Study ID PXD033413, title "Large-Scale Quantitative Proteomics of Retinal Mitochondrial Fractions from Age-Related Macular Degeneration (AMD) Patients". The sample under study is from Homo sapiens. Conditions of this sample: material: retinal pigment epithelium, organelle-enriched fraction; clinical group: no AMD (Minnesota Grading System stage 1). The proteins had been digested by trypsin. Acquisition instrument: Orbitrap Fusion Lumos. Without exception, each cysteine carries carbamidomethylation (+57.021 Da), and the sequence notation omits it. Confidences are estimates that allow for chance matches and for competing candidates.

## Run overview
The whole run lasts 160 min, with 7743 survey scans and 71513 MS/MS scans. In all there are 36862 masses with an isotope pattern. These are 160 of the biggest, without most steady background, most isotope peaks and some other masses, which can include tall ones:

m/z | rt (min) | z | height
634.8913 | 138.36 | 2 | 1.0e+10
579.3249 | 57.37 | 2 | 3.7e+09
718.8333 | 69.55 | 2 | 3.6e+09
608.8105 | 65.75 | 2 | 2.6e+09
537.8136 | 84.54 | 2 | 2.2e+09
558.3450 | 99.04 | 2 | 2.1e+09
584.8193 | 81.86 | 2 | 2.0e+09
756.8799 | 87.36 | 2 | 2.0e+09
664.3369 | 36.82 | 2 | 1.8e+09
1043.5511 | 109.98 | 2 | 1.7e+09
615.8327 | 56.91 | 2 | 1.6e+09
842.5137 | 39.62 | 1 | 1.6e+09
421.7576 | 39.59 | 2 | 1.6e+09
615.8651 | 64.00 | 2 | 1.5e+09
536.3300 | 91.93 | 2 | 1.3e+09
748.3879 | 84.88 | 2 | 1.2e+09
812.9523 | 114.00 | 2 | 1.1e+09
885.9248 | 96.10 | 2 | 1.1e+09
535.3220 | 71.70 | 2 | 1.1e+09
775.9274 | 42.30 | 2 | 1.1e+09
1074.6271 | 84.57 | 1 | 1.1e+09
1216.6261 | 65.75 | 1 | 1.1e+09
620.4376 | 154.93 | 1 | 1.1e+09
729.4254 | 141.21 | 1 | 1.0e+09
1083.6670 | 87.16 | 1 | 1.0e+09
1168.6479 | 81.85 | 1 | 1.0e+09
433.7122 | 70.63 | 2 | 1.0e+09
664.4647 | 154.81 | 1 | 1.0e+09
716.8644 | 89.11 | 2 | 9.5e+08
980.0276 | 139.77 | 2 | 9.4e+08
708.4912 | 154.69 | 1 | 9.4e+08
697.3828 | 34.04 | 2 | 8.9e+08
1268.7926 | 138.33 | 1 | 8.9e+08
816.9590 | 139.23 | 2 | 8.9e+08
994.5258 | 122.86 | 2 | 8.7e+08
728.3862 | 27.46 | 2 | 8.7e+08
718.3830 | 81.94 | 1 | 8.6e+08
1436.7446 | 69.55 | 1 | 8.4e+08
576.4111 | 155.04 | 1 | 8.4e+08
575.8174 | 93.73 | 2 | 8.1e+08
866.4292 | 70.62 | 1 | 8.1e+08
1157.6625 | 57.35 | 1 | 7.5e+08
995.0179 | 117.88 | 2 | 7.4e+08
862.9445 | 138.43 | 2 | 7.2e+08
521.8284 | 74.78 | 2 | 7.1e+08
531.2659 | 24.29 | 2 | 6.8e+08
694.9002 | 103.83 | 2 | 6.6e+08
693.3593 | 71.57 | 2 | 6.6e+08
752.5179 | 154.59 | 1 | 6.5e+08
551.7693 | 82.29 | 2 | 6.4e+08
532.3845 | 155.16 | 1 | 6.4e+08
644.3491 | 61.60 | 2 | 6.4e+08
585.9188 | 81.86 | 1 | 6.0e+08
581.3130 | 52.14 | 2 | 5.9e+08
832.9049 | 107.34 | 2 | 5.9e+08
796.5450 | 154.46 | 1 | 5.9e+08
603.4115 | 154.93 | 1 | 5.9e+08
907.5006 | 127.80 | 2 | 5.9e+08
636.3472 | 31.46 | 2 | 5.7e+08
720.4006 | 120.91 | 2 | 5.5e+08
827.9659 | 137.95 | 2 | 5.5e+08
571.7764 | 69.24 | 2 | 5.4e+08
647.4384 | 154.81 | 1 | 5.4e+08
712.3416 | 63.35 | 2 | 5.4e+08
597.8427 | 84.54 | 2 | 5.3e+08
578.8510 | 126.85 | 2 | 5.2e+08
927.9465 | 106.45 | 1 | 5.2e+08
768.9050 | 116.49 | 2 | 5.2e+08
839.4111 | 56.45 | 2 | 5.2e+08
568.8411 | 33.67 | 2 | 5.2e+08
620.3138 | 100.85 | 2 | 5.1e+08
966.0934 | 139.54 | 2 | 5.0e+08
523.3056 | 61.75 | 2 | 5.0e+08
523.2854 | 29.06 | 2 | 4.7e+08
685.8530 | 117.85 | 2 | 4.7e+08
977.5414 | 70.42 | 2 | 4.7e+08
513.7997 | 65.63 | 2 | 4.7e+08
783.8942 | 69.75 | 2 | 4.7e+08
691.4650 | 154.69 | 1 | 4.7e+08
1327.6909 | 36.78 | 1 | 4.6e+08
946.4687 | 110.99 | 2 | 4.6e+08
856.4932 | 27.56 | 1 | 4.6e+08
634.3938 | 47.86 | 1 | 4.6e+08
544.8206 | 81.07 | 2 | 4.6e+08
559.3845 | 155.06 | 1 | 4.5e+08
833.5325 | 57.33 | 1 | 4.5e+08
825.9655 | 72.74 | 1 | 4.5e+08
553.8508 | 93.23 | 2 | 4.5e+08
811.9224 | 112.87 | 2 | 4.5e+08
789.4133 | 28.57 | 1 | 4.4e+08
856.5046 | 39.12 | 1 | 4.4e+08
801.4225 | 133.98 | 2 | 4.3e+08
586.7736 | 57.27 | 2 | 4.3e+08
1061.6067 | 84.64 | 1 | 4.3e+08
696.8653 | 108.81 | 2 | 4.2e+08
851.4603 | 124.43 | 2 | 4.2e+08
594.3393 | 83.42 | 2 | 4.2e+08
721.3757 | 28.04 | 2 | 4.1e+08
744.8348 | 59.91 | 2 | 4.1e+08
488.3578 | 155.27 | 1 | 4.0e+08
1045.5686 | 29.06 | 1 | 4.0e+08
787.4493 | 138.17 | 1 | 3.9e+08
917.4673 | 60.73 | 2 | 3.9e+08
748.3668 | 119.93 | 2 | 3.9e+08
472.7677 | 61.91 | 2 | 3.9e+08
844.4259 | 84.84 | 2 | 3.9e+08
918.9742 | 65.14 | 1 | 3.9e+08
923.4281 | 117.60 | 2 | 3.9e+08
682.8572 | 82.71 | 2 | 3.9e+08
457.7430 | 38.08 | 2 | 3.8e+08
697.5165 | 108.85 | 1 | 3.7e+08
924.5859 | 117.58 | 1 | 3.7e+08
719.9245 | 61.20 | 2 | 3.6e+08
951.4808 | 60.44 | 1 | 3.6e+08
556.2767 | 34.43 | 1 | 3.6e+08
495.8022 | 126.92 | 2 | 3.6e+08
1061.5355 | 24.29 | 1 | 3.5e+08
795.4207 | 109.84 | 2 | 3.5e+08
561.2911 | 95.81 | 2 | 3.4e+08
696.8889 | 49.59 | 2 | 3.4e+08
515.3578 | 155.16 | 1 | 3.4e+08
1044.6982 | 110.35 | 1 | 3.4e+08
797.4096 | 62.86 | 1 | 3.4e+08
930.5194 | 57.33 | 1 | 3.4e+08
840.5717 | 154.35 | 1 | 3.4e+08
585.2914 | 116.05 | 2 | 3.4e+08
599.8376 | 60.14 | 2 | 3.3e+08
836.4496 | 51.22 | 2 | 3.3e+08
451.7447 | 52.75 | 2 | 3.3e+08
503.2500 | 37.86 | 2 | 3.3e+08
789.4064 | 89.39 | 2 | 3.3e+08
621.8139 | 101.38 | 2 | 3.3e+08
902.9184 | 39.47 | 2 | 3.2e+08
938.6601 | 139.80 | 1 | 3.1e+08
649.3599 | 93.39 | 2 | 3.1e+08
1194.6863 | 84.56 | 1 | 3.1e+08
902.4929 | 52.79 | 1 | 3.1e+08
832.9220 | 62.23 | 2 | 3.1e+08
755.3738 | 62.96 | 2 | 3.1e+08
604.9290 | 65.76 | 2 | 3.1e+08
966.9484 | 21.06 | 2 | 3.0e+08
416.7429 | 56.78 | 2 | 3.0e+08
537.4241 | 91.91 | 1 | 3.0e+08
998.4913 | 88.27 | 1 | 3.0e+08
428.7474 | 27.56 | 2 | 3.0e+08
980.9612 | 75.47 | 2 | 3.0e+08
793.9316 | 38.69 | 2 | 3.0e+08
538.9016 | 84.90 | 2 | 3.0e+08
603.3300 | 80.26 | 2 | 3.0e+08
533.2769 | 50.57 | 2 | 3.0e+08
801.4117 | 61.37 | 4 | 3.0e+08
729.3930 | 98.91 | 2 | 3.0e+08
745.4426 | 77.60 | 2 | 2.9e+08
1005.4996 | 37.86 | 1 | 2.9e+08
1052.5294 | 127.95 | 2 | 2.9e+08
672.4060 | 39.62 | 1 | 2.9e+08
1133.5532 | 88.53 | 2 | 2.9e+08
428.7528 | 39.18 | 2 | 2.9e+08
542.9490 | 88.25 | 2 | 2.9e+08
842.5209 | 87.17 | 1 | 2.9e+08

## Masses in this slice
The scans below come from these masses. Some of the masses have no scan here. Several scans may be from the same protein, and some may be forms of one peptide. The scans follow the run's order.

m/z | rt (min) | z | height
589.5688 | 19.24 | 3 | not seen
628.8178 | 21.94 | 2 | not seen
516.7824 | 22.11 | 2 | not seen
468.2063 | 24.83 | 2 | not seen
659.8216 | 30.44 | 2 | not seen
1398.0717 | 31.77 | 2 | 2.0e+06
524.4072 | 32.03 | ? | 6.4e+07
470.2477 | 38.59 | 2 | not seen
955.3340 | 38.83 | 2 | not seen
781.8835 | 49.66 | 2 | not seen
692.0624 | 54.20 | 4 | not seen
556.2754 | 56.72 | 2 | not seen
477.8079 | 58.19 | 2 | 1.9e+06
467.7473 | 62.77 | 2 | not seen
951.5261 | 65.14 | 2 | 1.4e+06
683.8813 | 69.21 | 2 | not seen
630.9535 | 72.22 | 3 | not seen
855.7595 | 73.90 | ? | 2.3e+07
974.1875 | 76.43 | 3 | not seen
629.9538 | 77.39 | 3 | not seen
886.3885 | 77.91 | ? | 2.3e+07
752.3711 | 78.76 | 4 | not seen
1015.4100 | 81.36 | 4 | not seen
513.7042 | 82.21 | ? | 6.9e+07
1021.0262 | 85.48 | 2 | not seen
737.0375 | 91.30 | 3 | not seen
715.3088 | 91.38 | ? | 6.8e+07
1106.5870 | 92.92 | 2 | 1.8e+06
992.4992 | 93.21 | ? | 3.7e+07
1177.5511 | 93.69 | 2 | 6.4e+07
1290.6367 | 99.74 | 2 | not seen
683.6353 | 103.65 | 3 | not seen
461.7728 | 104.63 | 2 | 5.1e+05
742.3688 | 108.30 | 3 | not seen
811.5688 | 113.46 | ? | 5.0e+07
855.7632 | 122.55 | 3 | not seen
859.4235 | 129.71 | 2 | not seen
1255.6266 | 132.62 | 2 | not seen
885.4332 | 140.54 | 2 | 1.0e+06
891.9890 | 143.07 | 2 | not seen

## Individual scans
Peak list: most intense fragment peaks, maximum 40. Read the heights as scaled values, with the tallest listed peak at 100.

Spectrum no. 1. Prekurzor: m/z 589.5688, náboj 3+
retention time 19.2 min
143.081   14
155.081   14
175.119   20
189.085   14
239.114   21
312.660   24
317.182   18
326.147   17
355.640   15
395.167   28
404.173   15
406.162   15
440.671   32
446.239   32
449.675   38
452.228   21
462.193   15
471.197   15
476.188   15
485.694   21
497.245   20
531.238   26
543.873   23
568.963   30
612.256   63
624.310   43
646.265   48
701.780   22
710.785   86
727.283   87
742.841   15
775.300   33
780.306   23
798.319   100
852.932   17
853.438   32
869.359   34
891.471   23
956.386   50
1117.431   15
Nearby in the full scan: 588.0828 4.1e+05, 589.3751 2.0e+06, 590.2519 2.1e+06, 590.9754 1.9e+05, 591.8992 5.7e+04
Proposed sequence: STHTHSCSAADCYNR
Confidence: 99%
Protein: Shiftless antiviral inhibitor of ribosomal frameshifting protein (SHFL, Q9NUL5)
What each peak is: 143.081 (internal AA) | 175.119 (y1) | 189.085 (b2) | 239.114 (internal TH) | 326.147 (b3) | 406.162 (b7++) | 440.671 (b8-H2O++) | 449.675 (b8++) | 452.228 (y3) | 476.188 (b9-H2O++) | 612.256 (y4) | 727.283 (y5) | 780.306 (y6-H2O) | 798.319 (y6) | 869.359 (y7) | 956.386 (y8)

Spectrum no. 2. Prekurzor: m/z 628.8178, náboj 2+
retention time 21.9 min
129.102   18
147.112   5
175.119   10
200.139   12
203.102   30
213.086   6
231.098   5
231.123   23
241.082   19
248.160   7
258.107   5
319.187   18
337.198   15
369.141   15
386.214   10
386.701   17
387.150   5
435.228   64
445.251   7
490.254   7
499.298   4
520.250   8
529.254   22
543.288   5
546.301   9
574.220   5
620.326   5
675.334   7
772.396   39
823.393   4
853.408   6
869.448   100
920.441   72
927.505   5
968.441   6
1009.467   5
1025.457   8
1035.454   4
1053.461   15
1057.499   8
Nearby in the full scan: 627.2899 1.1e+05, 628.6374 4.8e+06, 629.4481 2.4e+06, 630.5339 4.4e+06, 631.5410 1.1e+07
Proposed sequence: AKHPMDTEVTK
Confidence: 99%
Protein: AP-2 complex subunit alpha-2 (AP2A2, O94973)
What each peak is: 129.102 (y1-H2O) | 147.112 (y1) | 200.139 (b2) | 248.160 (y2) | 319.187 (b3-H2O) | 337.198 (b3) | 520.250 (y9-H2O++) | 529.254 (y9++) | 574.220 (internal PMDTE) | 823.393 (y7) | 920.441 (y8) | 1009.467 (b9) | 1057.499 (y9)

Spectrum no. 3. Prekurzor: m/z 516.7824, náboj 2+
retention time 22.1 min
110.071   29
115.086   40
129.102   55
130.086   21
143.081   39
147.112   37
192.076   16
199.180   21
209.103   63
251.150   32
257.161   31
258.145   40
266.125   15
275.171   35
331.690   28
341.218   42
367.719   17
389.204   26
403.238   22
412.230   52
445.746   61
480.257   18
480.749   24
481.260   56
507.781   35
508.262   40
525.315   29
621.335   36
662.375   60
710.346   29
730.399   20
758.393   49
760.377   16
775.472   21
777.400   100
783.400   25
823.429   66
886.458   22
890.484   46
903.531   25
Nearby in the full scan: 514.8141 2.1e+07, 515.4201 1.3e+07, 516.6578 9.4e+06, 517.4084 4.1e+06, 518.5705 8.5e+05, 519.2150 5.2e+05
Proposed sequence: AAIDHLHQK
Confidence: 99%
Protein: Transmembrane and coiled-coil domains protein 2 (TMCC2, O75069)
What each peak is: 110.071 (imm H) | 115.086 (a2) | 129.102 (y1-H2O) | 130.086 (y1-NH3) | 143.081 (b2) | 147.112 (y1) | 251.150 (internal HL) | 257.161 (y2-H2O) | 258.145 (y2-NH3) | 266.125 (internal HQ) | 275.171 (y2) | 331.690 (y5++) | 389.204 (y6++) | 412.230 (y3) | 445.746 (y7++) | 481.260 (y8++) | 507.781 (precursor-H2O++) | 525.315 (y4) | 621.335 (b6) | 662.375 (y5) | 730.399 (a7) | 758.393 (b7) | 760.377 (y6-NH3) | 777.400 (y6) | 886.458 (b8) | 890.484 (y7)

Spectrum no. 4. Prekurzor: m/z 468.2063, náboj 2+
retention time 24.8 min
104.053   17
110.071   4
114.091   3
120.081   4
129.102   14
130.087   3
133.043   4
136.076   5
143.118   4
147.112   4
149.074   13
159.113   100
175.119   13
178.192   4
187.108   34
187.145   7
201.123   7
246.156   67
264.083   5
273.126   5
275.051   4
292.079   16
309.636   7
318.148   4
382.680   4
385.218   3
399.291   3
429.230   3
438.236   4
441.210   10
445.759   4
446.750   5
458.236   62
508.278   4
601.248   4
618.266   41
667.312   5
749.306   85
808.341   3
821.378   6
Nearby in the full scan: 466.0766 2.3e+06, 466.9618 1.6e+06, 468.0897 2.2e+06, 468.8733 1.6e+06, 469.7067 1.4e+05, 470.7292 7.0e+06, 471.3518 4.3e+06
Proposed sequence: SVMCPDAR
Confidence: 98%
Protein: Progranulin (GRN, P28799)
What each peak is: 104.053 (imm M) | 133.043 (imm C(cam)) | 159.113 (a2) | 175.119 (y1) | 187.108 (b2) | 246.156 (y2) | 264.083 (internal MC-CO) | 292.079 (internal MC) | 309.636 (y5++) | 318.148 (b3) | 441.210 (y4-NH3) | 458.236 (y4) | 618.266 (y5) | 749.306 (y6)

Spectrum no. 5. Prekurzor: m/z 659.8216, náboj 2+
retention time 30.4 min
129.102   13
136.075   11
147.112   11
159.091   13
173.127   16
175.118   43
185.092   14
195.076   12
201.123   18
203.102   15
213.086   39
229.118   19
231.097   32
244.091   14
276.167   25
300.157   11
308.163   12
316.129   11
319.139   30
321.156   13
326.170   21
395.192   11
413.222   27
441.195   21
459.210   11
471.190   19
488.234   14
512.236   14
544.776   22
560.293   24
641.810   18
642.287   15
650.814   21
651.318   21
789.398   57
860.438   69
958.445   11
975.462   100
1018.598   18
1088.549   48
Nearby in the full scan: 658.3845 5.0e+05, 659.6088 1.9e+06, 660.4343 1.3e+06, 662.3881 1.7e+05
Proposed sequence: ETLDAQTFHTR
Confidence: 99%
Protein: Hepatocyte growth factor receptor (MET, P08581)
What each peak is: 175.118 (y1) | 201.123 (internal LD-CO) | 203.102 (a2) | 213.086 (b2-H2O) | 229.118 (internal LD) | 231.097 (b2) | 276.167 (y2) | 326.170 (b3-H2O) | 413.222 (y3) | 441.195 (b4-H2O) | 459.210 (b4) | 488.234 (y8++) | 512.236 (b5-H2O) | 544.776 (y9++) | 560.293 (y4) | 650.814 (precursor-H2O++) | 651.318 (precursor-H2O++ 13C) | 789.398 (y6) | 860.438 (y7) | 975.462 (y8) | 1088.549 (y9)

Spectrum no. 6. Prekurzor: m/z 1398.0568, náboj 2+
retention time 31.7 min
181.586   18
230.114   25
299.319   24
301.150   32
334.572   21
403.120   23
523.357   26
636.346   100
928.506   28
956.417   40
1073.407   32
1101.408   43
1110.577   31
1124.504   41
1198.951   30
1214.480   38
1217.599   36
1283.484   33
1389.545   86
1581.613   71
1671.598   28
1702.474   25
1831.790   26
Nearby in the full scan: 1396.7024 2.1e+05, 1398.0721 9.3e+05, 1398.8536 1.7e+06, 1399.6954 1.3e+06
Proposed sequence: TQAVCCEDHIHCCPAGFTCDTQK
Confidence: 90%
Protein: Progranulin (GRN, P28799)
What each peak is: 230.114 (b2) | 301.150 (b3) | 956.417 (y8) | 1073.407 (a9) | 1101.408 (b9) | 1124.504 (y10) | 1214.480 (b10) | 1283.484 (y21++) | 1389.545 (precursor-NH3++) | 1581.613 (y13) | 1671.598 (b13) | 1831.790 (y15)

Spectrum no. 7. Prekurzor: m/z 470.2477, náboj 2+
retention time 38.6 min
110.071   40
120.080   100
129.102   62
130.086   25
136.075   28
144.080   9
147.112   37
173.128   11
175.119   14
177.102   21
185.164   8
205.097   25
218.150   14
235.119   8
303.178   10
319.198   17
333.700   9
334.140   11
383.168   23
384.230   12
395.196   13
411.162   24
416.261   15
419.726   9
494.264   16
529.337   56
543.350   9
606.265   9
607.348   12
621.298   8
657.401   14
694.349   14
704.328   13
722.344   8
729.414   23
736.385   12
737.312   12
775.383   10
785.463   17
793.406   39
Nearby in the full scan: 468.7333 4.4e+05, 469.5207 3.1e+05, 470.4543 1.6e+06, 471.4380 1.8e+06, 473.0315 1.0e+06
Proposed sequence: not identified

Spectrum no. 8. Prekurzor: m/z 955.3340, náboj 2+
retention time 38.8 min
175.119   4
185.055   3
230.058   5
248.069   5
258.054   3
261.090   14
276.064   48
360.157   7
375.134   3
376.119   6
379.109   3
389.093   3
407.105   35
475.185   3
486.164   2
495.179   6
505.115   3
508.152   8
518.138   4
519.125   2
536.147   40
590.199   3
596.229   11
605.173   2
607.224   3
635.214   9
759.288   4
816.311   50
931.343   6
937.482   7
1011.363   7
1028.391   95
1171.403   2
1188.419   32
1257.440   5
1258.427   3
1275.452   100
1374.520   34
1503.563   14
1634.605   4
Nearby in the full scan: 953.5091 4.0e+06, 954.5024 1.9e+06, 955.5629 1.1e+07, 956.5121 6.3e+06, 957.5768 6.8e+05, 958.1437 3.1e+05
Proposed sequence: CDMEVSCPDGYTCCR
Confidence: 99%
Protein: Progranulin (GRN, P28799)
What each peak is: 175.119 (y1) | 248.069 (a2) | 258.054 (b2-H2O) | 261.090 (internal ME) | 276.064 (b2) | 360.157 (internal MEV) | 376.119 (internal DME) | 379.109 (a3) | 389.093 (b3-H2O) | 407.105 (b3) | 475.185 (internal DMEV) | 495.179 (y3) | 508.152 (a4) | 518.138 (b4-H2O) | 536.147 (b4) | 596.229 (y4) | 607.224 (a5) | 635.214 (b5) | 759.288 (y5) | 816.311 (y6) | 931.343 (y7) | 1011.363 (y8-NH3) | 1028.391 (y8) | 1171.403 (y9-NH3) | 1188.419 (y9) | 1257.440 (y10-H2O) | 1258.427 (y10-NH3) | 1275.452 (y10) | 1374.520 (y11) | 1503.563 (y12) | 1634.605 (y13)

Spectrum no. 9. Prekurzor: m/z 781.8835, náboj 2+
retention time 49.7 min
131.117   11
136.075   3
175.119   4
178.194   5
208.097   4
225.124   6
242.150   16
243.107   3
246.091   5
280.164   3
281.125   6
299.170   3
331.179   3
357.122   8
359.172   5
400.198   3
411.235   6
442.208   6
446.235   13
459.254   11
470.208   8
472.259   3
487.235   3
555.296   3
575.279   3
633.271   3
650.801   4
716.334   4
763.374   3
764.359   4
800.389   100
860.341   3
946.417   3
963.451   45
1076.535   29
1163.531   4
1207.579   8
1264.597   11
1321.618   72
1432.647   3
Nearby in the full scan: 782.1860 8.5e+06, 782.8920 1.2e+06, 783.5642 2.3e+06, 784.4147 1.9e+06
Proposed sequence: LQGGMLYPQESPSR
Confidence: 99%
Protein: Beta-glucuronidase (GUSB, P08236)
What each peak is: 136.075 (imm Y) | 175.119 (y1) | 225.124 (b2-NH3) | 242.150 (b2) | 243.107 (internal QGG) | 246.091 (internal GGM) | 299.170 (b3) | 359.172 (internal GGML) | 446.235 (y4) | 470.208 (b5-NH3) | 487.235 (b5) | 575.279 (y5) | 716.334 (y13-H2O++) | 763.374 (b7) | 800.389 (y7) | 946.417 (y8-NH3) | 963.451 (y8) | 1076.535 (y9) | 1207.579 (y10) | 1264.597 (y11) | 1321.618 (y12) | 1432.647 (y13-NH3)

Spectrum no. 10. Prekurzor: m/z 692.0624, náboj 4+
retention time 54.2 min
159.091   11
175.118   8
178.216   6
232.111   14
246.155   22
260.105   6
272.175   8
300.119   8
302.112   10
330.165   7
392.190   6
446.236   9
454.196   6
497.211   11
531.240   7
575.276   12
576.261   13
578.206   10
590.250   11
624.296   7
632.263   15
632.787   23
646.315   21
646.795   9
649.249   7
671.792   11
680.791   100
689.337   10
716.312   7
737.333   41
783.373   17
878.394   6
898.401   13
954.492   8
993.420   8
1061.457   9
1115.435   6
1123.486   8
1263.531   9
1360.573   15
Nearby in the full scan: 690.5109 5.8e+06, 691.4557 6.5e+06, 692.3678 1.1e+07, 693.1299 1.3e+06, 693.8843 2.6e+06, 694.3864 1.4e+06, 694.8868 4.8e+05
Proposed sequence: M[Oxidation]DKEETKDWILPSDYDHAEAEAR
Confidence: 99%
Protein: Calumenin (CALU, O43852)
What each peak is: 159.091 (imm W) | 175.118 (y1) | 246.155 (y2) | 300.119 (internal PSD) | 302.112 (internal DW) | 392.190 (y7++) | 446.236 (y4) | 454.196 (y12+++) | 497.211 (b8++) | 531.240 (y9++) | 575.276 (y5) | 578.206 (internal PSDYD) | 590.250 (b9++) | 632.263 (y11++) | 646.315 (y6) | 646.795 (b10++) | 649.249 (b5) | 671.792 (y12-H2O++) | 680.791 (y12++) | 737.333 (y13++) | 783.373 (y7) | 878.394 (b7) | 898.401 (y8) | 993.420 (b8) | 1061.457 (y9) | 1263.531 (y11) | 1360.573 (y12)

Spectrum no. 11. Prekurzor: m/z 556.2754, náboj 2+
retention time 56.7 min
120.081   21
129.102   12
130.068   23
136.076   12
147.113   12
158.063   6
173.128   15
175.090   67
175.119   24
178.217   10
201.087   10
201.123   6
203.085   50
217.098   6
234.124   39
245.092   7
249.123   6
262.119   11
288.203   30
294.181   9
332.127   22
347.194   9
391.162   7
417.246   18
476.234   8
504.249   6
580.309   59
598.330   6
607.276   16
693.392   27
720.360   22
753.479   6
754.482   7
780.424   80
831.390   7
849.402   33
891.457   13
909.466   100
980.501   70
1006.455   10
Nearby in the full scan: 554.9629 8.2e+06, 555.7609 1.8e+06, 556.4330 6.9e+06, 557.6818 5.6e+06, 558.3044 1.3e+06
Proposed sequence: MAESLYEIR
Confidence: 99%
Protein: Transmembrane 9 superfamily member 1 (TM9SF1, O15321)
What each peak is: 136.076 (imm Y) | 173.128 (internal SL-CO) | 175.090 (a2) | 175.119 (y1) | 201.087 (internal AE) | 201.123 (internal SL) | 203.085 (b2) | 288.203 (y2) | 332.127 (b3) | 417.246 (y3) | 580.309 (y4) | 693.392 (y5) | 780.424 (y6) | 891.457 (y7-H2O) | 909.466 (y7) | 980.501 (y8)
Probably co-isolated: NFELMEAEK [z=2] - 147.113 (y1) | 262.119 (b2) | 347.194 (y3) | 391.162 (b3) | 476.234 (y4) | 607.276 (y5) | 720.360 (y6) | 849.402 (y7)

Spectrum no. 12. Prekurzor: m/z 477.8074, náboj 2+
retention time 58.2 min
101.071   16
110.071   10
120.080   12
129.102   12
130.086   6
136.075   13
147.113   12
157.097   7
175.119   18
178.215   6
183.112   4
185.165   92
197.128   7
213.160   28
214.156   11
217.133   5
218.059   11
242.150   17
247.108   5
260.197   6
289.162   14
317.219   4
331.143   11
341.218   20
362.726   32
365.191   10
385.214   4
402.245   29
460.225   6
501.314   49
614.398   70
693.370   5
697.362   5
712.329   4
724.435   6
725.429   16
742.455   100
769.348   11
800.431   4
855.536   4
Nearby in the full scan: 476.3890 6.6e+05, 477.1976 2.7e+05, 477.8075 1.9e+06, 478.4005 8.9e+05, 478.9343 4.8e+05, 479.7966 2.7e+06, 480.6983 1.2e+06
Proposed sequence: VIQIVINR
Confidence: 99%
Protein: AP-2 complex subunit alpha-2 (AP2A2, O94973)
What each peak is: 101.071 (imm Q) | 175.119 (y1) | 185.165 (a2) | 213.160 (b2) | 214.156 (internal IQ-CO) | 242.150 (internal IQ) | 289.162 (y2) | 341.218 (b3) | 402.245 (y3) | 501.314 (y4) | 614.398 (y5) | 725.429 (y6-NH3) | 742.455 (y6) | 855.536 (y7)

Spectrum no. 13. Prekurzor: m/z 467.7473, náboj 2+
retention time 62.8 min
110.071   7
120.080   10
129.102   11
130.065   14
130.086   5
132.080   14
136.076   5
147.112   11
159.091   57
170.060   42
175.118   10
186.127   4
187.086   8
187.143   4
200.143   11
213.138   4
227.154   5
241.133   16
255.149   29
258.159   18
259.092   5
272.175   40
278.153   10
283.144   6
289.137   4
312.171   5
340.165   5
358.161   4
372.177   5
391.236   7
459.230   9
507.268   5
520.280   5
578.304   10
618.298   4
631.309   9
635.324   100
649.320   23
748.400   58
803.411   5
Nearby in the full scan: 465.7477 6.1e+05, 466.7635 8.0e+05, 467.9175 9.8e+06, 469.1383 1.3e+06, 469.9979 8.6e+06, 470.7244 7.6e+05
Proposed sequence: WLGANAFR
Confidence: 99%
Protein: Beta-glucuronidase (GUSB, P08236)
What each peak is: 120.080 (imm F) | 159.091 (imm W) | 175.118 (y1) | 272.175 (a2) | 459.230 (precursor-NH3++) | 507.268 (y4) | 578.304 (y5) | 618.298 (y6-NH3) | 635.324 (y6) | 748.400 (y7)

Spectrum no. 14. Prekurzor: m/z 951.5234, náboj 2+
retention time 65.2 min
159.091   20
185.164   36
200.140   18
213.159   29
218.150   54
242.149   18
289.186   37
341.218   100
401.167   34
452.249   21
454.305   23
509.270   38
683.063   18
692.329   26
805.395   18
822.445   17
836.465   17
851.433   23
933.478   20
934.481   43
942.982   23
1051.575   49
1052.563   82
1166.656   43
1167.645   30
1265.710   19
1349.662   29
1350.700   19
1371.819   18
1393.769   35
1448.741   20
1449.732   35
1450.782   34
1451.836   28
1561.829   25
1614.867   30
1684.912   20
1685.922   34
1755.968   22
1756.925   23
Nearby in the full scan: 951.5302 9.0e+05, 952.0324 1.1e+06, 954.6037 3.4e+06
Relative to scan 12, this peptide measures about 947.43 Da heavier. Shared peaks include that scan's b2 and b3. Shifted by that mass: that scan's y3 to 1349.662 (y12 here), y4 to 1448.741 (y13 here), y5 to 1561.829 (y14 here).
Proposed sequence: VIQIVINRDDVQGYAAK
Confidence: 99%
Protein: AP-2 complex subunit alpha-2 (AP2A2, O94973)
What each peak is: 185.164 (a2) | 200.140 (y2-H2O) | 213.159 (b2) | 218.150 (y2) | 242.149 (internal IQ) | 289.186 (y3) | 341.218 (b3) | 452.249 (y4) | 454.305 (b4) | 509.270 (y5) | 851.433 (y8) | 1166.656 (b10) | 1265.710 (b11) | 1349.662 (y12) | 1393.769 (b12) | 1448.741 (y13) | 1450.782 (b13) | 1561.829 (y14) | 1684.912 (b15) | 1685.922 (b15 13C) | 1755.968 (b16)

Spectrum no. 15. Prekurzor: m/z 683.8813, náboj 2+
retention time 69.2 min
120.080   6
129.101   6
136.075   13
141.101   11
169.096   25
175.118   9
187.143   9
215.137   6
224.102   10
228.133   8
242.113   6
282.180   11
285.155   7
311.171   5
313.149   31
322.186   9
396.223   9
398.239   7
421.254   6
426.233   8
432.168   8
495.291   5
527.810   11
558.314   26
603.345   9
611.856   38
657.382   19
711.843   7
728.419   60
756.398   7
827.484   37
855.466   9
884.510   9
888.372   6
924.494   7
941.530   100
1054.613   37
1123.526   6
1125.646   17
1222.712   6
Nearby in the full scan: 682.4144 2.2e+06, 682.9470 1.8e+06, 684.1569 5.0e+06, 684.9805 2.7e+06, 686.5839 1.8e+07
Proposed sequence: GSPAINVAVHVFR
Confidence: 99%
Protein: Transthyretin (TTR, P02766)
What each peak is: 120.080 (imm F) | 141.101 (internal PA-CO) | 169.096 (internal PA) | 175.118 (y1) | 224.102 (b3-H2O) | 228.133 (internal IN) | 242.113 (b3) | 282.180 (internal PAI) | 285.155 (a4) | 313.149 (b4) | 322.186 (y2) | 396.223 (internal PAIN) | 398.239 (a5) | 421.254 (y3) | 426.233 (b5) | 495.291 (internal PAINV) | 527.810 (y9++) | 558.314 (y4) | 603.345 (y11-NH3++) | 611.856 (y11++) | 657.382 (y5) | 728.419 (y6) | 827.484 (y7) | 924.494 (y8-NH3) | 941.530 (y8) | 1054.613 (y9) | 1125.646 (y10) | 1222.712 (y11)

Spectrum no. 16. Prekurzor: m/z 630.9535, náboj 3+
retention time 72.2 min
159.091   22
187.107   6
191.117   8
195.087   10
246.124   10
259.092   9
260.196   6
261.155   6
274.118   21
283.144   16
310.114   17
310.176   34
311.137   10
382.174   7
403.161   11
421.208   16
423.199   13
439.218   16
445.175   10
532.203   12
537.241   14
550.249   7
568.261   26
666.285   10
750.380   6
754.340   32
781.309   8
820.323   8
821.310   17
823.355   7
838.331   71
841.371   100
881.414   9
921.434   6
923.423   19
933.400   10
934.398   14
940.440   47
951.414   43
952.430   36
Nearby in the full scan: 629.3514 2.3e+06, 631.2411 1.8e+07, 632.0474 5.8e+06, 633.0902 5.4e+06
Proposed sequence: GHDLNEDGLVSWEEYK
Confidence: 99%
Protein: Calumenin (CALU, O43852)
What each peak is: 159.091 (imm W) | 187.107 (internal VS) | 195.087 (b2) | 246.124 (internal SW-CO) | 259.092 (internal EE) | 274.118 (internal SW) | 310.114 (b3) | 310.176 (y2) | 403.161 (internal SWE) | 421.208 (y3-H2O) | 423.199 (b4) | 439.218 (y3) | 532.203 (internal SWEE) | 537.241 (b5) | 550.249 (y4-H2O) | 568.261 (y4) | 666.285 (b6) | 754.340 (y5) | 781.309 (b7) | 820.323 (b8-H2O) | 821.310 (b8-NH3) | 823.355 (y6-H2O) | 838.331 (b8) | 841.371 (y6) | 923.423 (a9) | 933.400 (b9-H2O) | 940.440 (y7) | 951.414 (b9)

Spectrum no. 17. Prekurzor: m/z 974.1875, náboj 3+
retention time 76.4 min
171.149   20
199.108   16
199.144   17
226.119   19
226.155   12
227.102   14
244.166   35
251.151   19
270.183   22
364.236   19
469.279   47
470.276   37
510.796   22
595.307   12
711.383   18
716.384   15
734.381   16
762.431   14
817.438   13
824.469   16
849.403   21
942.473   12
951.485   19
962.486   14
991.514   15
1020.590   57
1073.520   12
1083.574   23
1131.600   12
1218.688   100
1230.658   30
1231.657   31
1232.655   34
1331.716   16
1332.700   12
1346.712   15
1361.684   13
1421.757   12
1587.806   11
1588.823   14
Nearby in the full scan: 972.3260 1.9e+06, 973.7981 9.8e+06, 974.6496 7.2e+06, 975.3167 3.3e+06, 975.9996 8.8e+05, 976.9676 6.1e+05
Proposed sequence: LNKNPGPTLELQDGPGAPTPVLNQPGAPK
Confidence: 90%
Protein: Ubiquitin carboxyl-terminal hydrolase 30 (USP30, Q70CQ3)
What each peak is: 226.119 (internal PGA) | 226.155 (y2-H2O) | 244.166 (y2) | 469.279 (y5) | 470.276 (b4) | 510.796 (y10++) | 711.383 (y7) | 824.469 (y8) | 942.473 (b19-NH3++) | 1020.590 (y10) | 1218.688 (y12)
Probably co-isolated: VVAAPQRPGTEPQPEMPDTVLQSETLK [z=3] - 199.144 (b2) | 270.183 (b3) | 1230.658 (y11) | 1331.716 (b13) | 1587.806 (y14)

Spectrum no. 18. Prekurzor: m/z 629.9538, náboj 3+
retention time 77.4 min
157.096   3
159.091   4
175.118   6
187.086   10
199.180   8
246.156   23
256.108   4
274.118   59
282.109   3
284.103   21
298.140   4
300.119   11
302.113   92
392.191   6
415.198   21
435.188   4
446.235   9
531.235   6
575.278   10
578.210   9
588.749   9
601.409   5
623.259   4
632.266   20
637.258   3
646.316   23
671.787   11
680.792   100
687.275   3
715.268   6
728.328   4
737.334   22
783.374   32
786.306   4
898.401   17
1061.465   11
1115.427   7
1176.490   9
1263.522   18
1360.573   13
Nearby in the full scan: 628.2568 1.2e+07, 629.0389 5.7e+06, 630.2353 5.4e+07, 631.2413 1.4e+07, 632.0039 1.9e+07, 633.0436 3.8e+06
Relative to scan 10, this peptide measures about 877.38 Da lighter. The peaks in common include that scan's y8, y9, y9++, y11, y11++, y12, y12++ and y13++.
Proposed sequence: DWILPSDYDHAEAEAR
Confidence: 99%
Protein: Calumenin (CALU, O43852)
What each peak is: 159.091 (imm W) | 175.118 (y1) | 246.156 (y2) | 274.118 (a2) | 282.109 (internal PSD-H2O) | 284.103 (b2-H2O) | 300.119 (internal PSD) | 302.113 (b2) | 392.191 (y7++) | 415.198 (b3) | 446.235 (y4) | 531.235 (y9++) | 575.278 (y5) | 578.210 (internal PSDYD) | 588.749 (y10++) | 623.259 (y11-H2O++) | 632.266 (y11++) | 646.316 (y6) | 671.787 (y12-H2O++) | 680.792 (y12++) | 715.268 (internal PSDYDH) | 728.328 (y13-H2O++) | 737.334 (y13++) | 783.374 (y7) | 898.401 (y8) | 1061.465 (y9) | 1176.490 (y10) | 1263.522 (y11) | 1360.573 (y12)

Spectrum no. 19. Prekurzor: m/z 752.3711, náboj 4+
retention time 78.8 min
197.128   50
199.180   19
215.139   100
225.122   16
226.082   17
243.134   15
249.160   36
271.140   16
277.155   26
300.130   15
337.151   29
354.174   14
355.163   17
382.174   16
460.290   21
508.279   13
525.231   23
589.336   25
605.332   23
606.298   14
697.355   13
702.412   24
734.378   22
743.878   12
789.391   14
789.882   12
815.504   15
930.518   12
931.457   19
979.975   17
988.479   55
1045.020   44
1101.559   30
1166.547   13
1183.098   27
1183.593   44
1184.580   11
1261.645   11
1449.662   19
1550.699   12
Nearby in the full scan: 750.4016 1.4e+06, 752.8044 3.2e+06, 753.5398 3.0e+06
Proposed sequence: EIENGVYLINGQVKDEDCDLLEGQKK
Confidence: 99%
Protein: Protein odr-4 homolog (ODR4, Q5SWX8)
What each peak is: 215.139 (a2) | 225.122 (b2-H2O) | 243.134 (b2) | 249.160 (internal YL-CO) | 271.140 (internal NGV) | 277.155 (internal YL) | 300.130 (internal NGQ) | 460.290 (y4) | 525.231 (b5-H2O) | 589.336 (y5) | 702.412 (y6) | 789.391 (y13++) | 815.504 (y7) | 930.518 (y8) | 931.457 (y16++) | 979.975 (y17-NH3++) | 988.479 (y17++) | 1045.020 (y18++) | 1101.559 (y19++) | 1183.098 (y20++) | 1183.593 (y20++ 13C) | 1449.662 (y12)

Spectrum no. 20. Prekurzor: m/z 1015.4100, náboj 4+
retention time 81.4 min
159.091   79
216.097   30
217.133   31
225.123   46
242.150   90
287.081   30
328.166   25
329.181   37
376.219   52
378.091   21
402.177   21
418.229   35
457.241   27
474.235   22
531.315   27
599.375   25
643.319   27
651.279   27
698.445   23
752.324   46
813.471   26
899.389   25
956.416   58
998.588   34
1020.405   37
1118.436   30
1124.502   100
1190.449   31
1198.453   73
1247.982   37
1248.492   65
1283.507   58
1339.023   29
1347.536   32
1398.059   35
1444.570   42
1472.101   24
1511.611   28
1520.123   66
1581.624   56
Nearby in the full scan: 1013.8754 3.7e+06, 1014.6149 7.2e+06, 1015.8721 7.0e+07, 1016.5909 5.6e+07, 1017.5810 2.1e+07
Relative to scan 6, the neutral mass is about 1263.51 Da heavier. Recurring here: that scan's y8, y10, y13 and y21++.
Proposed sequence: LQSGAWGCCPFTQAVCCEDHIHCCPAGFTCDTQK
Confidence: 99%
Protein: Progranulin (GRN, P28799)
What each peak is: 159.091 (imm W) | 216.097 (internal QS) | 225.123 (b2-NH3) | 242.150 (b2) | 329.181 (b3) | 376.219 (y3) | 378.091 (internal GCC) | 402.177 (internal SGAW) | 457.241 (b5) | 474.235 (internal PFTQ) | 643.319 (b6) | 651.279 (y5) | 752.324 (y6) | 899.389 (y7) | 956.416 (y8) | 1020.405 (b9) | 1118.436 (y18++) | 1124.502 (y10) | 1198.453 (y19++) | 1247.982 (y20++) | 1248.492 (y20++ 13C) | 1283.507 (y21++) | 1339.023 (y22-NH3++) | 1347.536 (y22++) | 1398.059 (y23++) | 1444.570 (y12) | 1511.611 (y25-NH3++) | 1520.123 (y25++) | 1581.624 (y13)

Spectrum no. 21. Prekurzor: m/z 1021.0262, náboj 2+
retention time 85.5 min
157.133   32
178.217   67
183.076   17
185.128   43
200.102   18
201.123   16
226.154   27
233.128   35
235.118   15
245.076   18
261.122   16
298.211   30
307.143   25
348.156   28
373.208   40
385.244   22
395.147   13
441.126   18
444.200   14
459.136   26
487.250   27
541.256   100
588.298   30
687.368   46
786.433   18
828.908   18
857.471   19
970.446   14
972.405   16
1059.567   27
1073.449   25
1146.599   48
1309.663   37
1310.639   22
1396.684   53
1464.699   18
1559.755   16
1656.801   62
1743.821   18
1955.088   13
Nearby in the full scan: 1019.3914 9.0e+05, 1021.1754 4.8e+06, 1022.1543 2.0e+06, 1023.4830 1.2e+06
Proposed sequence: ALLSPYSYSTTAVVTNPKE
Confidence: 99%
Protein: Transthyretin (TTR, P02766)
What each peak is: 157.133 (a2) | 185.128 (b2) | 201.123 (internal LS) | 226.154 (internal PK) | 233.128 (internal PY-CO) | 261.122 (internal PY) | 298.211 (b3) | 348.156 (internal SPY) | 373.208 (y3) | 385.244 (b4) | 487.250 (y4) | 588.298 (y5) | 687.368 (y6) | 786.433 (y7) | 828.908 (y15++) | 857.471 (y8) | 1059.567 (y10) | 1146.599 (y11) | 1309.663 (y12) | 1396.684 (y13) | 1559.755 (y14) | 1656.801 (y15)

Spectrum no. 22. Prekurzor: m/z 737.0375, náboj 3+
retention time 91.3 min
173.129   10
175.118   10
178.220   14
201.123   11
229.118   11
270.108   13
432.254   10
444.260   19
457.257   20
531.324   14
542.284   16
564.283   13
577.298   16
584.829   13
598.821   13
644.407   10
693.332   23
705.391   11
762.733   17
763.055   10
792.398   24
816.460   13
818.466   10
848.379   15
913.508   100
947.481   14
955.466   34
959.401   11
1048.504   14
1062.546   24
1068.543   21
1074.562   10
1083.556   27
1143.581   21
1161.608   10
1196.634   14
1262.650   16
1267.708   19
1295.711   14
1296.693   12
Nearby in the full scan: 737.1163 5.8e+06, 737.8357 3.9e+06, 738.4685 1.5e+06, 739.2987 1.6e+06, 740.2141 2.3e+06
Proposed sequence: IDGDKDGFVTVDELKDW[Oxidation]IK
Confidence: 35%
Protein: Calumenin (CALU, O43852), if the peptide is right
What each peak is: 201.123 (a2) | 229.118 (b2) | 444.260 (y3-H2O) | 577.298 (y4) | 705.391 (y5) | 848.379 (b8) | 1048.504 (b10) | 1062.546 (y8) | 1161.608 (y9) | 1262.650 (y10)

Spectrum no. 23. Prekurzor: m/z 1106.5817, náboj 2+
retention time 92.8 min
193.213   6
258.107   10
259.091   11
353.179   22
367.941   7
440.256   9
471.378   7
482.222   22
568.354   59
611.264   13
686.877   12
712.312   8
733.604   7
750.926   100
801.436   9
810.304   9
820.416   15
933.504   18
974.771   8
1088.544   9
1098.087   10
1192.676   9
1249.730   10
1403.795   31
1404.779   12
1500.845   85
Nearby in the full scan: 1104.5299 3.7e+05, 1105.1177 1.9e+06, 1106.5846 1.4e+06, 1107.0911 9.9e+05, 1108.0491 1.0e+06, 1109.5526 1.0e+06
Proposed sequence: [Gln->pyro-Glu]-QLQEETPPGGPLTEALPPARK
Confidence: 90%
Protein: NADH dehydrogenase [ubiquinone] 1 beta subcomplex subunit 9 (NDUFB9, Q9Y6M9)
What each peak is: 258.107 (internal QE) | 259.091 (internal EE) | 353.179 (b3) | 482.222 (b4) | 568.354 (y5) | 611.264 (b5) | 712.312 (b6) | 750.926 (y15++) | 1249.730 (y12) | 1403.795 (y14) | 1500.845 (y15)

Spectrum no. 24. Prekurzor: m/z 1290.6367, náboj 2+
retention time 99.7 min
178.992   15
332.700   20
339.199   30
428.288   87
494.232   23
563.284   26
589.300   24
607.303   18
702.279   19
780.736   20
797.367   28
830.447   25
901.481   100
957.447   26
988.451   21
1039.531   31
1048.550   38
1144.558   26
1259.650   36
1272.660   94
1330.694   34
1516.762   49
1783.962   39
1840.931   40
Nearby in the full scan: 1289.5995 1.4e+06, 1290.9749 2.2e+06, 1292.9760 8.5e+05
Proposed sequence: GQAGGGGPGTGPGLGEAGSLATCELPLAK
Confidence: 90%
Protein: Methionine-R-sulfoxide reductase B2, mitochondrial (MSRB2, Q9Y3D2)
What each peak is: 428.288 (y4) | 797.367 (b11) | 830.447 (y7) | 1039.531 (y22-H2O++) | 1048.550 (y22++) | 1259.650 (y12) | 1330.694 (y13) | 1516.762 (y15) | 1840.931 (y19)

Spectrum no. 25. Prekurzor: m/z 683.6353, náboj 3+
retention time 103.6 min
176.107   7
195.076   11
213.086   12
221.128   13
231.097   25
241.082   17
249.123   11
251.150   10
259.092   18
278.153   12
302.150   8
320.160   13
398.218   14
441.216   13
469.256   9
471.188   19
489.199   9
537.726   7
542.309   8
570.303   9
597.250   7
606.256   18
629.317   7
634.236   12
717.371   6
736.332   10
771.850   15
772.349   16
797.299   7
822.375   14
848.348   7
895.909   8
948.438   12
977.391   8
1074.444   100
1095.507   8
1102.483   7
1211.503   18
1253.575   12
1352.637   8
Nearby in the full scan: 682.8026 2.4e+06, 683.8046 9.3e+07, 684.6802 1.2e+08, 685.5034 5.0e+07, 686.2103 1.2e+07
Proposed sequence: EEFTAFLHPEEYDYMK
Confidence: 99%
Protein: Calumenin (CALU, O43852)
What each peak is: 221.128 (internal FT-CO) | 231.097 (a2) | 241.082 (b2-H2O) | 249.123 (internal FT) | 251.150 (internal LH) | 259.092 (b2) | 278.153 (y2) | 302.150 (internal FTA-H2O) | 320.160 (internal FTA) | 398.218 (internal FLH) | 441.216 (y3) | 469.256 (internal AFLH) | 489.199 (y7++) | 537.726 (y8++) | 597.250 (y9-H2O++) | 606.256 (y9++) | 634.236 (internal PEEYD) | 736.332 (y11++) | 771.850 (y12++) | 772.349 (y12++ 13C) | 797.299 (internal PEEYDY) | 822.375 (y13++) | 848.348 (y6) | 895.909 (y14++) | 977.391 (y7) | 1074.444 (y8) | 1211.503 (y9)

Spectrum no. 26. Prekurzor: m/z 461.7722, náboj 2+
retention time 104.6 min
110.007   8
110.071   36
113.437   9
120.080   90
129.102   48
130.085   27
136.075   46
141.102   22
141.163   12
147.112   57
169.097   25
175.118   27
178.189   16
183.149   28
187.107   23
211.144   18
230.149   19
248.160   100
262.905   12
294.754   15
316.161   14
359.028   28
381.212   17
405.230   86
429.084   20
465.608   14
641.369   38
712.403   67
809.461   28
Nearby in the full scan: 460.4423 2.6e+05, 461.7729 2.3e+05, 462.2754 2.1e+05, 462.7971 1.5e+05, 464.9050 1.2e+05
Proposed sequence: LPAFLSFK
Confidence: 99%
Protein: Anoctamin-8 (ANO8, Q9HCE9)
What each peak is: 120.080 (imm F) | 129.102 (y1-H2O) | 130.085 (y1-NH3) | 141.102 (internal PA-CO) | 147.112 (y1) | 169.097 (internal PA) | 183.149 (a2) | 211.144 (b2) | 381.212 (y3) | 405.230 (y7++) | 641.369 (y5) | 712.403 (y6) | 809.461 (y7)

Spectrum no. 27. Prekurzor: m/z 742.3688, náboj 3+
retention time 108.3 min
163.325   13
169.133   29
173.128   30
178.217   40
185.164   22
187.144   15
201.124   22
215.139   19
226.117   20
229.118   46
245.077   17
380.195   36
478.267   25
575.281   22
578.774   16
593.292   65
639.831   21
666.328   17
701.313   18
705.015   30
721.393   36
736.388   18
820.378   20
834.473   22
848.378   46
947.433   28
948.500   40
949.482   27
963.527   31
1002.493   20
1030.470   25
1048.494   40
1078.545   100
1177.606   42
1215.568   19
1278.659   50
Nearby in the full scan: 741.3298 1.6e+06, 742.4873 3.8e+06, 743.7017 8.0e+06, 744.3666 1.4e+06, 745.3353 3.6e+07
Proposed sequence: IDGDKDGFVTVDELKDW[Dioxidation]IK
Confidence: 85%
Protein: Calumenin (CALU, O43852)
What each peak is: 201.124 (a2) | 229.118 (b2) | 245.077 (internal DE) | 478.267 (y3) | 575.281 (y4-H2O) | 593.292 (y4) | 639.831 (y10++) | 701.313 (b7) | 721.393 (y5) | 820.378 (a8) | 834.473 (y6) | 848.378 (b8) | 947.433 (b9) | 963.527 (y7) | 1030.470 (b10-H2O) | 1048.494 (b10) | 1078.545 (y8) | 1177.606 (y9) | 1278.659 (y10)

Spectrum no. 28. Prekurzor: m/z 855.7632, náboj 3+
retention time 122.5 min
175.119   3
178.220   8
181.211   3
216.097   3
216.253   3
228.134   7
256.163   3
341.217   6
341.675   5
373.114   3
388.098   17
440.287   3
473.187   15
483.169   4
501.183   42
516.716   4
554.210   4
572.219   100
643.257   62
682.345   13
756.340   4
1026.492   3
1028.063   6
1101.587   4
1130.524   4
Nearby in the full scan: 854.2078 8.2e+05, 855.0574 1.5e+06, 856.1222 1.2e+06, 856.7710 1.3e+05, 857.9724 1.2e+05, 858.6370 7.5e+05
Proposed sequence: VQIVSIKDYFLEFEGDPHCLR
Confidence: 90%
Protein: Guanine nucleotide-binding protein subunit alpha-13 (GNA13, Q14344)
What each peak is: 175.119 (y1) | 228.134 (b2) | 341.217 (b3) | 341.675 (y5++) | 440.287 (b4) | 682.345 (y5)

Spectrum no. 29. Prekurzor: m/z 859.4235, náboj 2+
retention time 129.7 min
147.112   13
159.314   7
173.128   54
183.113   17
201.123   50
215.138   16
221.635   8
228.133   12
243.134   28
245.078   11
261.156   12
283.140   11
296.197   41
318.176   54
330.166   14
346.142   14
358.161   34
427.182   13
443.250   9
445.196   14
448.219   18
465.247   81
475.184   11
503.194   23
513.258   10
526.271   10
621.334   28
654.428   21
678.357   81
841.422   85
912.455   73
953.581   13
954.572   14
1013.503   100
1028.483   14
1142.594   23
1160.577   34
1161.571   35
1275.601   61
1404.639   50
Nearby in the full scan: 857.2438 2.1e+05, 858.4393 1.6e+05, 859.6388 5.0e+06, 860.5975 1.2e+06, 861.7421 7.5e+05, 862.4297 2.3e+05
Proposed sequence: LSIEDFTAYGGVFGNK
Confidence: 99%
Protein: V-type proton ATPase subunit S1 (ATP6AP1, Q15904)
What each peak is: 147.112 (y1) | 173.128 (a2) | 183.113 (b2-H2O) | 201.123 (b2) | 215.138 (internal IE-CO) | 243.134 (internal IE) | 245.078 (internal ED) | 261.156 (y2) | 296.197 (b3-H2O) | 318.176 (y3) | 330.166 (internal SIE) | 358.161 (internal IED) | 443.250 (b4) | 445.196 (internal SIED) | 448.219 (y4-NH3) | 465.247 (y4) | 621.334 (y6) | 678.357 (y7) | 841.422 (y8) | 912.455 (y9) | 1013.503 (y10) | 1160.577 (y11) | 1161.571 (y11 13C) | 1275.601 (y12) | 1404.639 (y13)

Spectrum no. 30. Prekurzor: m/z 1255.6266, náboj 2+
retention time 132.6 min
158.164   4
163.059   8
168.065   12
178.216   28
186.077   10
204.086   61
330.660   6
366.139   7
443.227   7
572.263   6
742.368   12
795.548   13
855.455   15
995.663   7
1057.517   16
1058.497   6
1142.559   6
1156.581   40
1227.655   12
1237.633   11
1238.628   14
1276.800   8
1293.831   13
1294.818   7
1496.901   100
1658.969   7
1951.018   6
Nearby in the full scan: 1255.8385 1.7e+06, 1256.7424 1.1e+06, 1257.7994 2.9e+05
Proposed sequence: unidentified

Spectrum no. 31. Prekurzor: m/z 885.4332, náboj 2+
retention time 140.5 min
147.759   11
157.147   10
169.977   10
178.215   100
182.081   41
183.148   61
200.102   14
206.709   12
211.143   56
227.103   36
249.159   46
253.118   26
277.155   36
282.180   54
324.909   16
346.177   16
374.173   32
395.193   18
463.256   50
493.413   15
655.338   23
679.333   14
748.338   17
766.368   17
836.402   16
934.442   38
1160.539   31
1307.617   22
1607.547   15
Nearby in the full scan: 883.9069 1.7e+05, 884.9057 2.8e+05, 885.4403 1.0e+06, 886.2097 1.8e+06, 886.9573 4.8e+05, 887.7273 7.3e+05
Proposed sequence: YILSDSSPAPEFPLAY
Confidence: 99%
Protein: Carnitine O-palmitoyltransferase 2, mitochondrial (CPT2, P23786)
What each peak is: 182.081 (y1) | 249.159 (a2) | 253.118 (y2) | 277.155 (b2) | 282.180 (internal PLA) | 374.173 (internal PEF) | 395.193 (internal PAPE) | 463.256 (y4) | 679.333 (b6) | 748.338 (b7-H2O) | 766.368 (b7) | 934.442 (b9) | 1160.539 (b11) | 1307.617 (b12)

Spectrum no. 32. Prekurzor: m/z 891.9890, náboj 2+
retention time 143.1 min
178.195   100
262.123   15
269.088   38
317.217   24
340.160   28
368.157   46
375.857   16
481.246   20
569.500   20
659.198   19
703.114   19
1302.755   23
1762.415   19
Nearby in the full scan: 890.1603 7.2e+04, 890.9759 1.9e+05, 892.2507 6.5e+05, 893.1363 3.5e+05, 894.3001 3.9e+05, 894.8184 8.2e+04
Proposed sequence: N[Ammonia-loss]NGVLFENQLLQIGLK
Confidence: 20%
Other candidates: NN[Ammonia-loss]GVLFENQLLQIGLK (20%)
Protein: AP-2 complex subunit alpha-2 (AP2A2, O94973), if the peptide is right
What each peak is (first sequence): 269.088 (b3) | 317.217 (y3) | 340.160 (a4) | 368.157 (b4) | 481.246 (b5) | 1302.755 (y11)

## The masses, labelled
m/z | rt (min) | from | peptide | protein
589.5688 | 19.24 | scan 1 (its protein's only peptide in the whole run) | STHTHSCSAADCYNR | SHFL (rests on one peptide)
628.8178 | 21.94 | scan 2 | AKHPMDTEVTK | AP2A2
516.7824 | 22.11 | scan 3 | AAIDHLHQK | TMCC2
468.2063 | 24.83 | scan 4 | SVMCPDAR | GRN
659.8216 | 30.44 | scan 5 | ETLDAQTFHTR | MET
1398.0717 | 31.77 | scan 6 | TQAVCCEDHIHCCPAGFTCDTQK | GRN
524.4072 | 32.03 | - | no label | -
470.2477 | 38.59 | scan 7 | no label | -
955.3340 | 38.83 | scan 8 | CDMEVSCPDGYTCCR | GRN
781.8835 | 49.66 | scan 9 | LQGGMLYPQESPSR | GUSB
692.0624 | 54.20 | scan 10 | M[Oxidation]DKEETKDWILPSDYDHAEAEAR | CALU
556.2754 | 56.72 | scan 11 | MAESLYEIR | TM9SF1
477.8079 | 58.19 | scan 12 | VIQIVINR | AP2A2
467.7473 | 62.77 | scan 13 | WLGANAFR | GUSB
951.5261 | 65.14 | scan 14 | VIQIVINRDDVQGYAAK | AP2A2
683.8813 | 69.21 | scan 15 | GSPAINVAVHVFR | TTR
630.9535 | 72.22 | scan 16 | GHDLNEDGLVSWEEYK | CALU
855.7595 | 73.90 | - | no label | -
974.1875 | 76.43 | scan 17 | LNKNPGPTLELQDGPGAPTPVLNQPGAPK | USP30
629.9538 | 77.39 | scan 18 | DWILPSDYDHAEAEAR | CALU
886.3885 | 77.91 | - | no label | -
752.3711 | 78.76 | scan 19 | EIENGVYLINGQVKDEDCDLLEGQKK | ODR4
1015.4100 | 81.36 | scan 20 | LQSGAWGCCPFTQAVCCEDHIHCCPAGFTCDTQK | GRN
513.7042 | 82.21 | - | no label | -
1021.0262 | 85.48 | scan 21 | ALLSPYSYSTTAVVTNPKE | TTR
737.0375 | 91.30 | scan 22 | IDGDKDGFVTVDELKDW[Oxidation]IK (only a guess) | CALU, if the peptide is right
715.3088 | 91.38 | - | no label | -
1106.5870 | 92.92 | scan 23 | [Gln->pyro-Glu]-QLQEETPPGGPLTEALPPARK | NDUFB9
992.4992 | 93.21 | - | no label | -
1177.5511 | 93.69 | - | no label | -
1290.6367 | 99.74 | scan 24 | GQAGGGGPGTGPGLGEAGSLATCELPLAK | MSRB2
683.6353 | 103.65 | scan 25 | EEFTAFLHPEEYDYMK | CALU
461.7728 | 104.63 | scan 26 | LPAFLSFK | ANO8
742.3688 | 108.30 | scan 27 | IDGDKDGFVTVDELKDW[Dioxidation]IK | CALU
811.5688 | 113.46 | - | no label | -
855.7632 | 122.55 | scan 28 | VQIVSIKDYFLEFEGDPHCLR | GNA13
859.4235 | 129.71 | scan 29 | LSIEDFTAYGGVFGNK | ATP6AP1
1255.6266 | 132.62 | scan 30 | no label | -
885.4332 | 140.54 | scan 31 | YILSDSSPAPEFPLAY | CPT2
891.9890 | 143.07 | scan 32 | N[Ammonia-loss]NGVLFENQLLQIGLK (only a guess) | AP2A2, if the peptide is right

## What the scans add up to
- Scans 2, 12 and 14: 3 peptides of AP-2 complex subunit alpha-2 (AP2A2, O94973). These scans cover residues 464-480 and 857-867 of its 939 residues. Scan 32 may belong here too.
- Scans 4, 6, 8 and 20: 4 peptides of Progranulin (GRN, P28799). These scans cover residues 205-212 and 284-332 of its 593 residues.
- Scans 9 and 13: 2 peptides of Beta-glucuronidase (GUSB, P08236). These scans cover residues 23-36 and 375-382 of its 651 residues.
- Scans 10, 16, 18, 25 and 27: 5 peptides of Calumenin (CALU, O43852). These scans cover residues 80-98, 115-130, 174-189 and 249-271 of its 315 residues. Scan 22 may belong here too.
- Scans 15 and 21: 2 peptides of Transthyretin (TTR, P02766). These scans cover residues 42-54 and 129-147 of its 147 residues.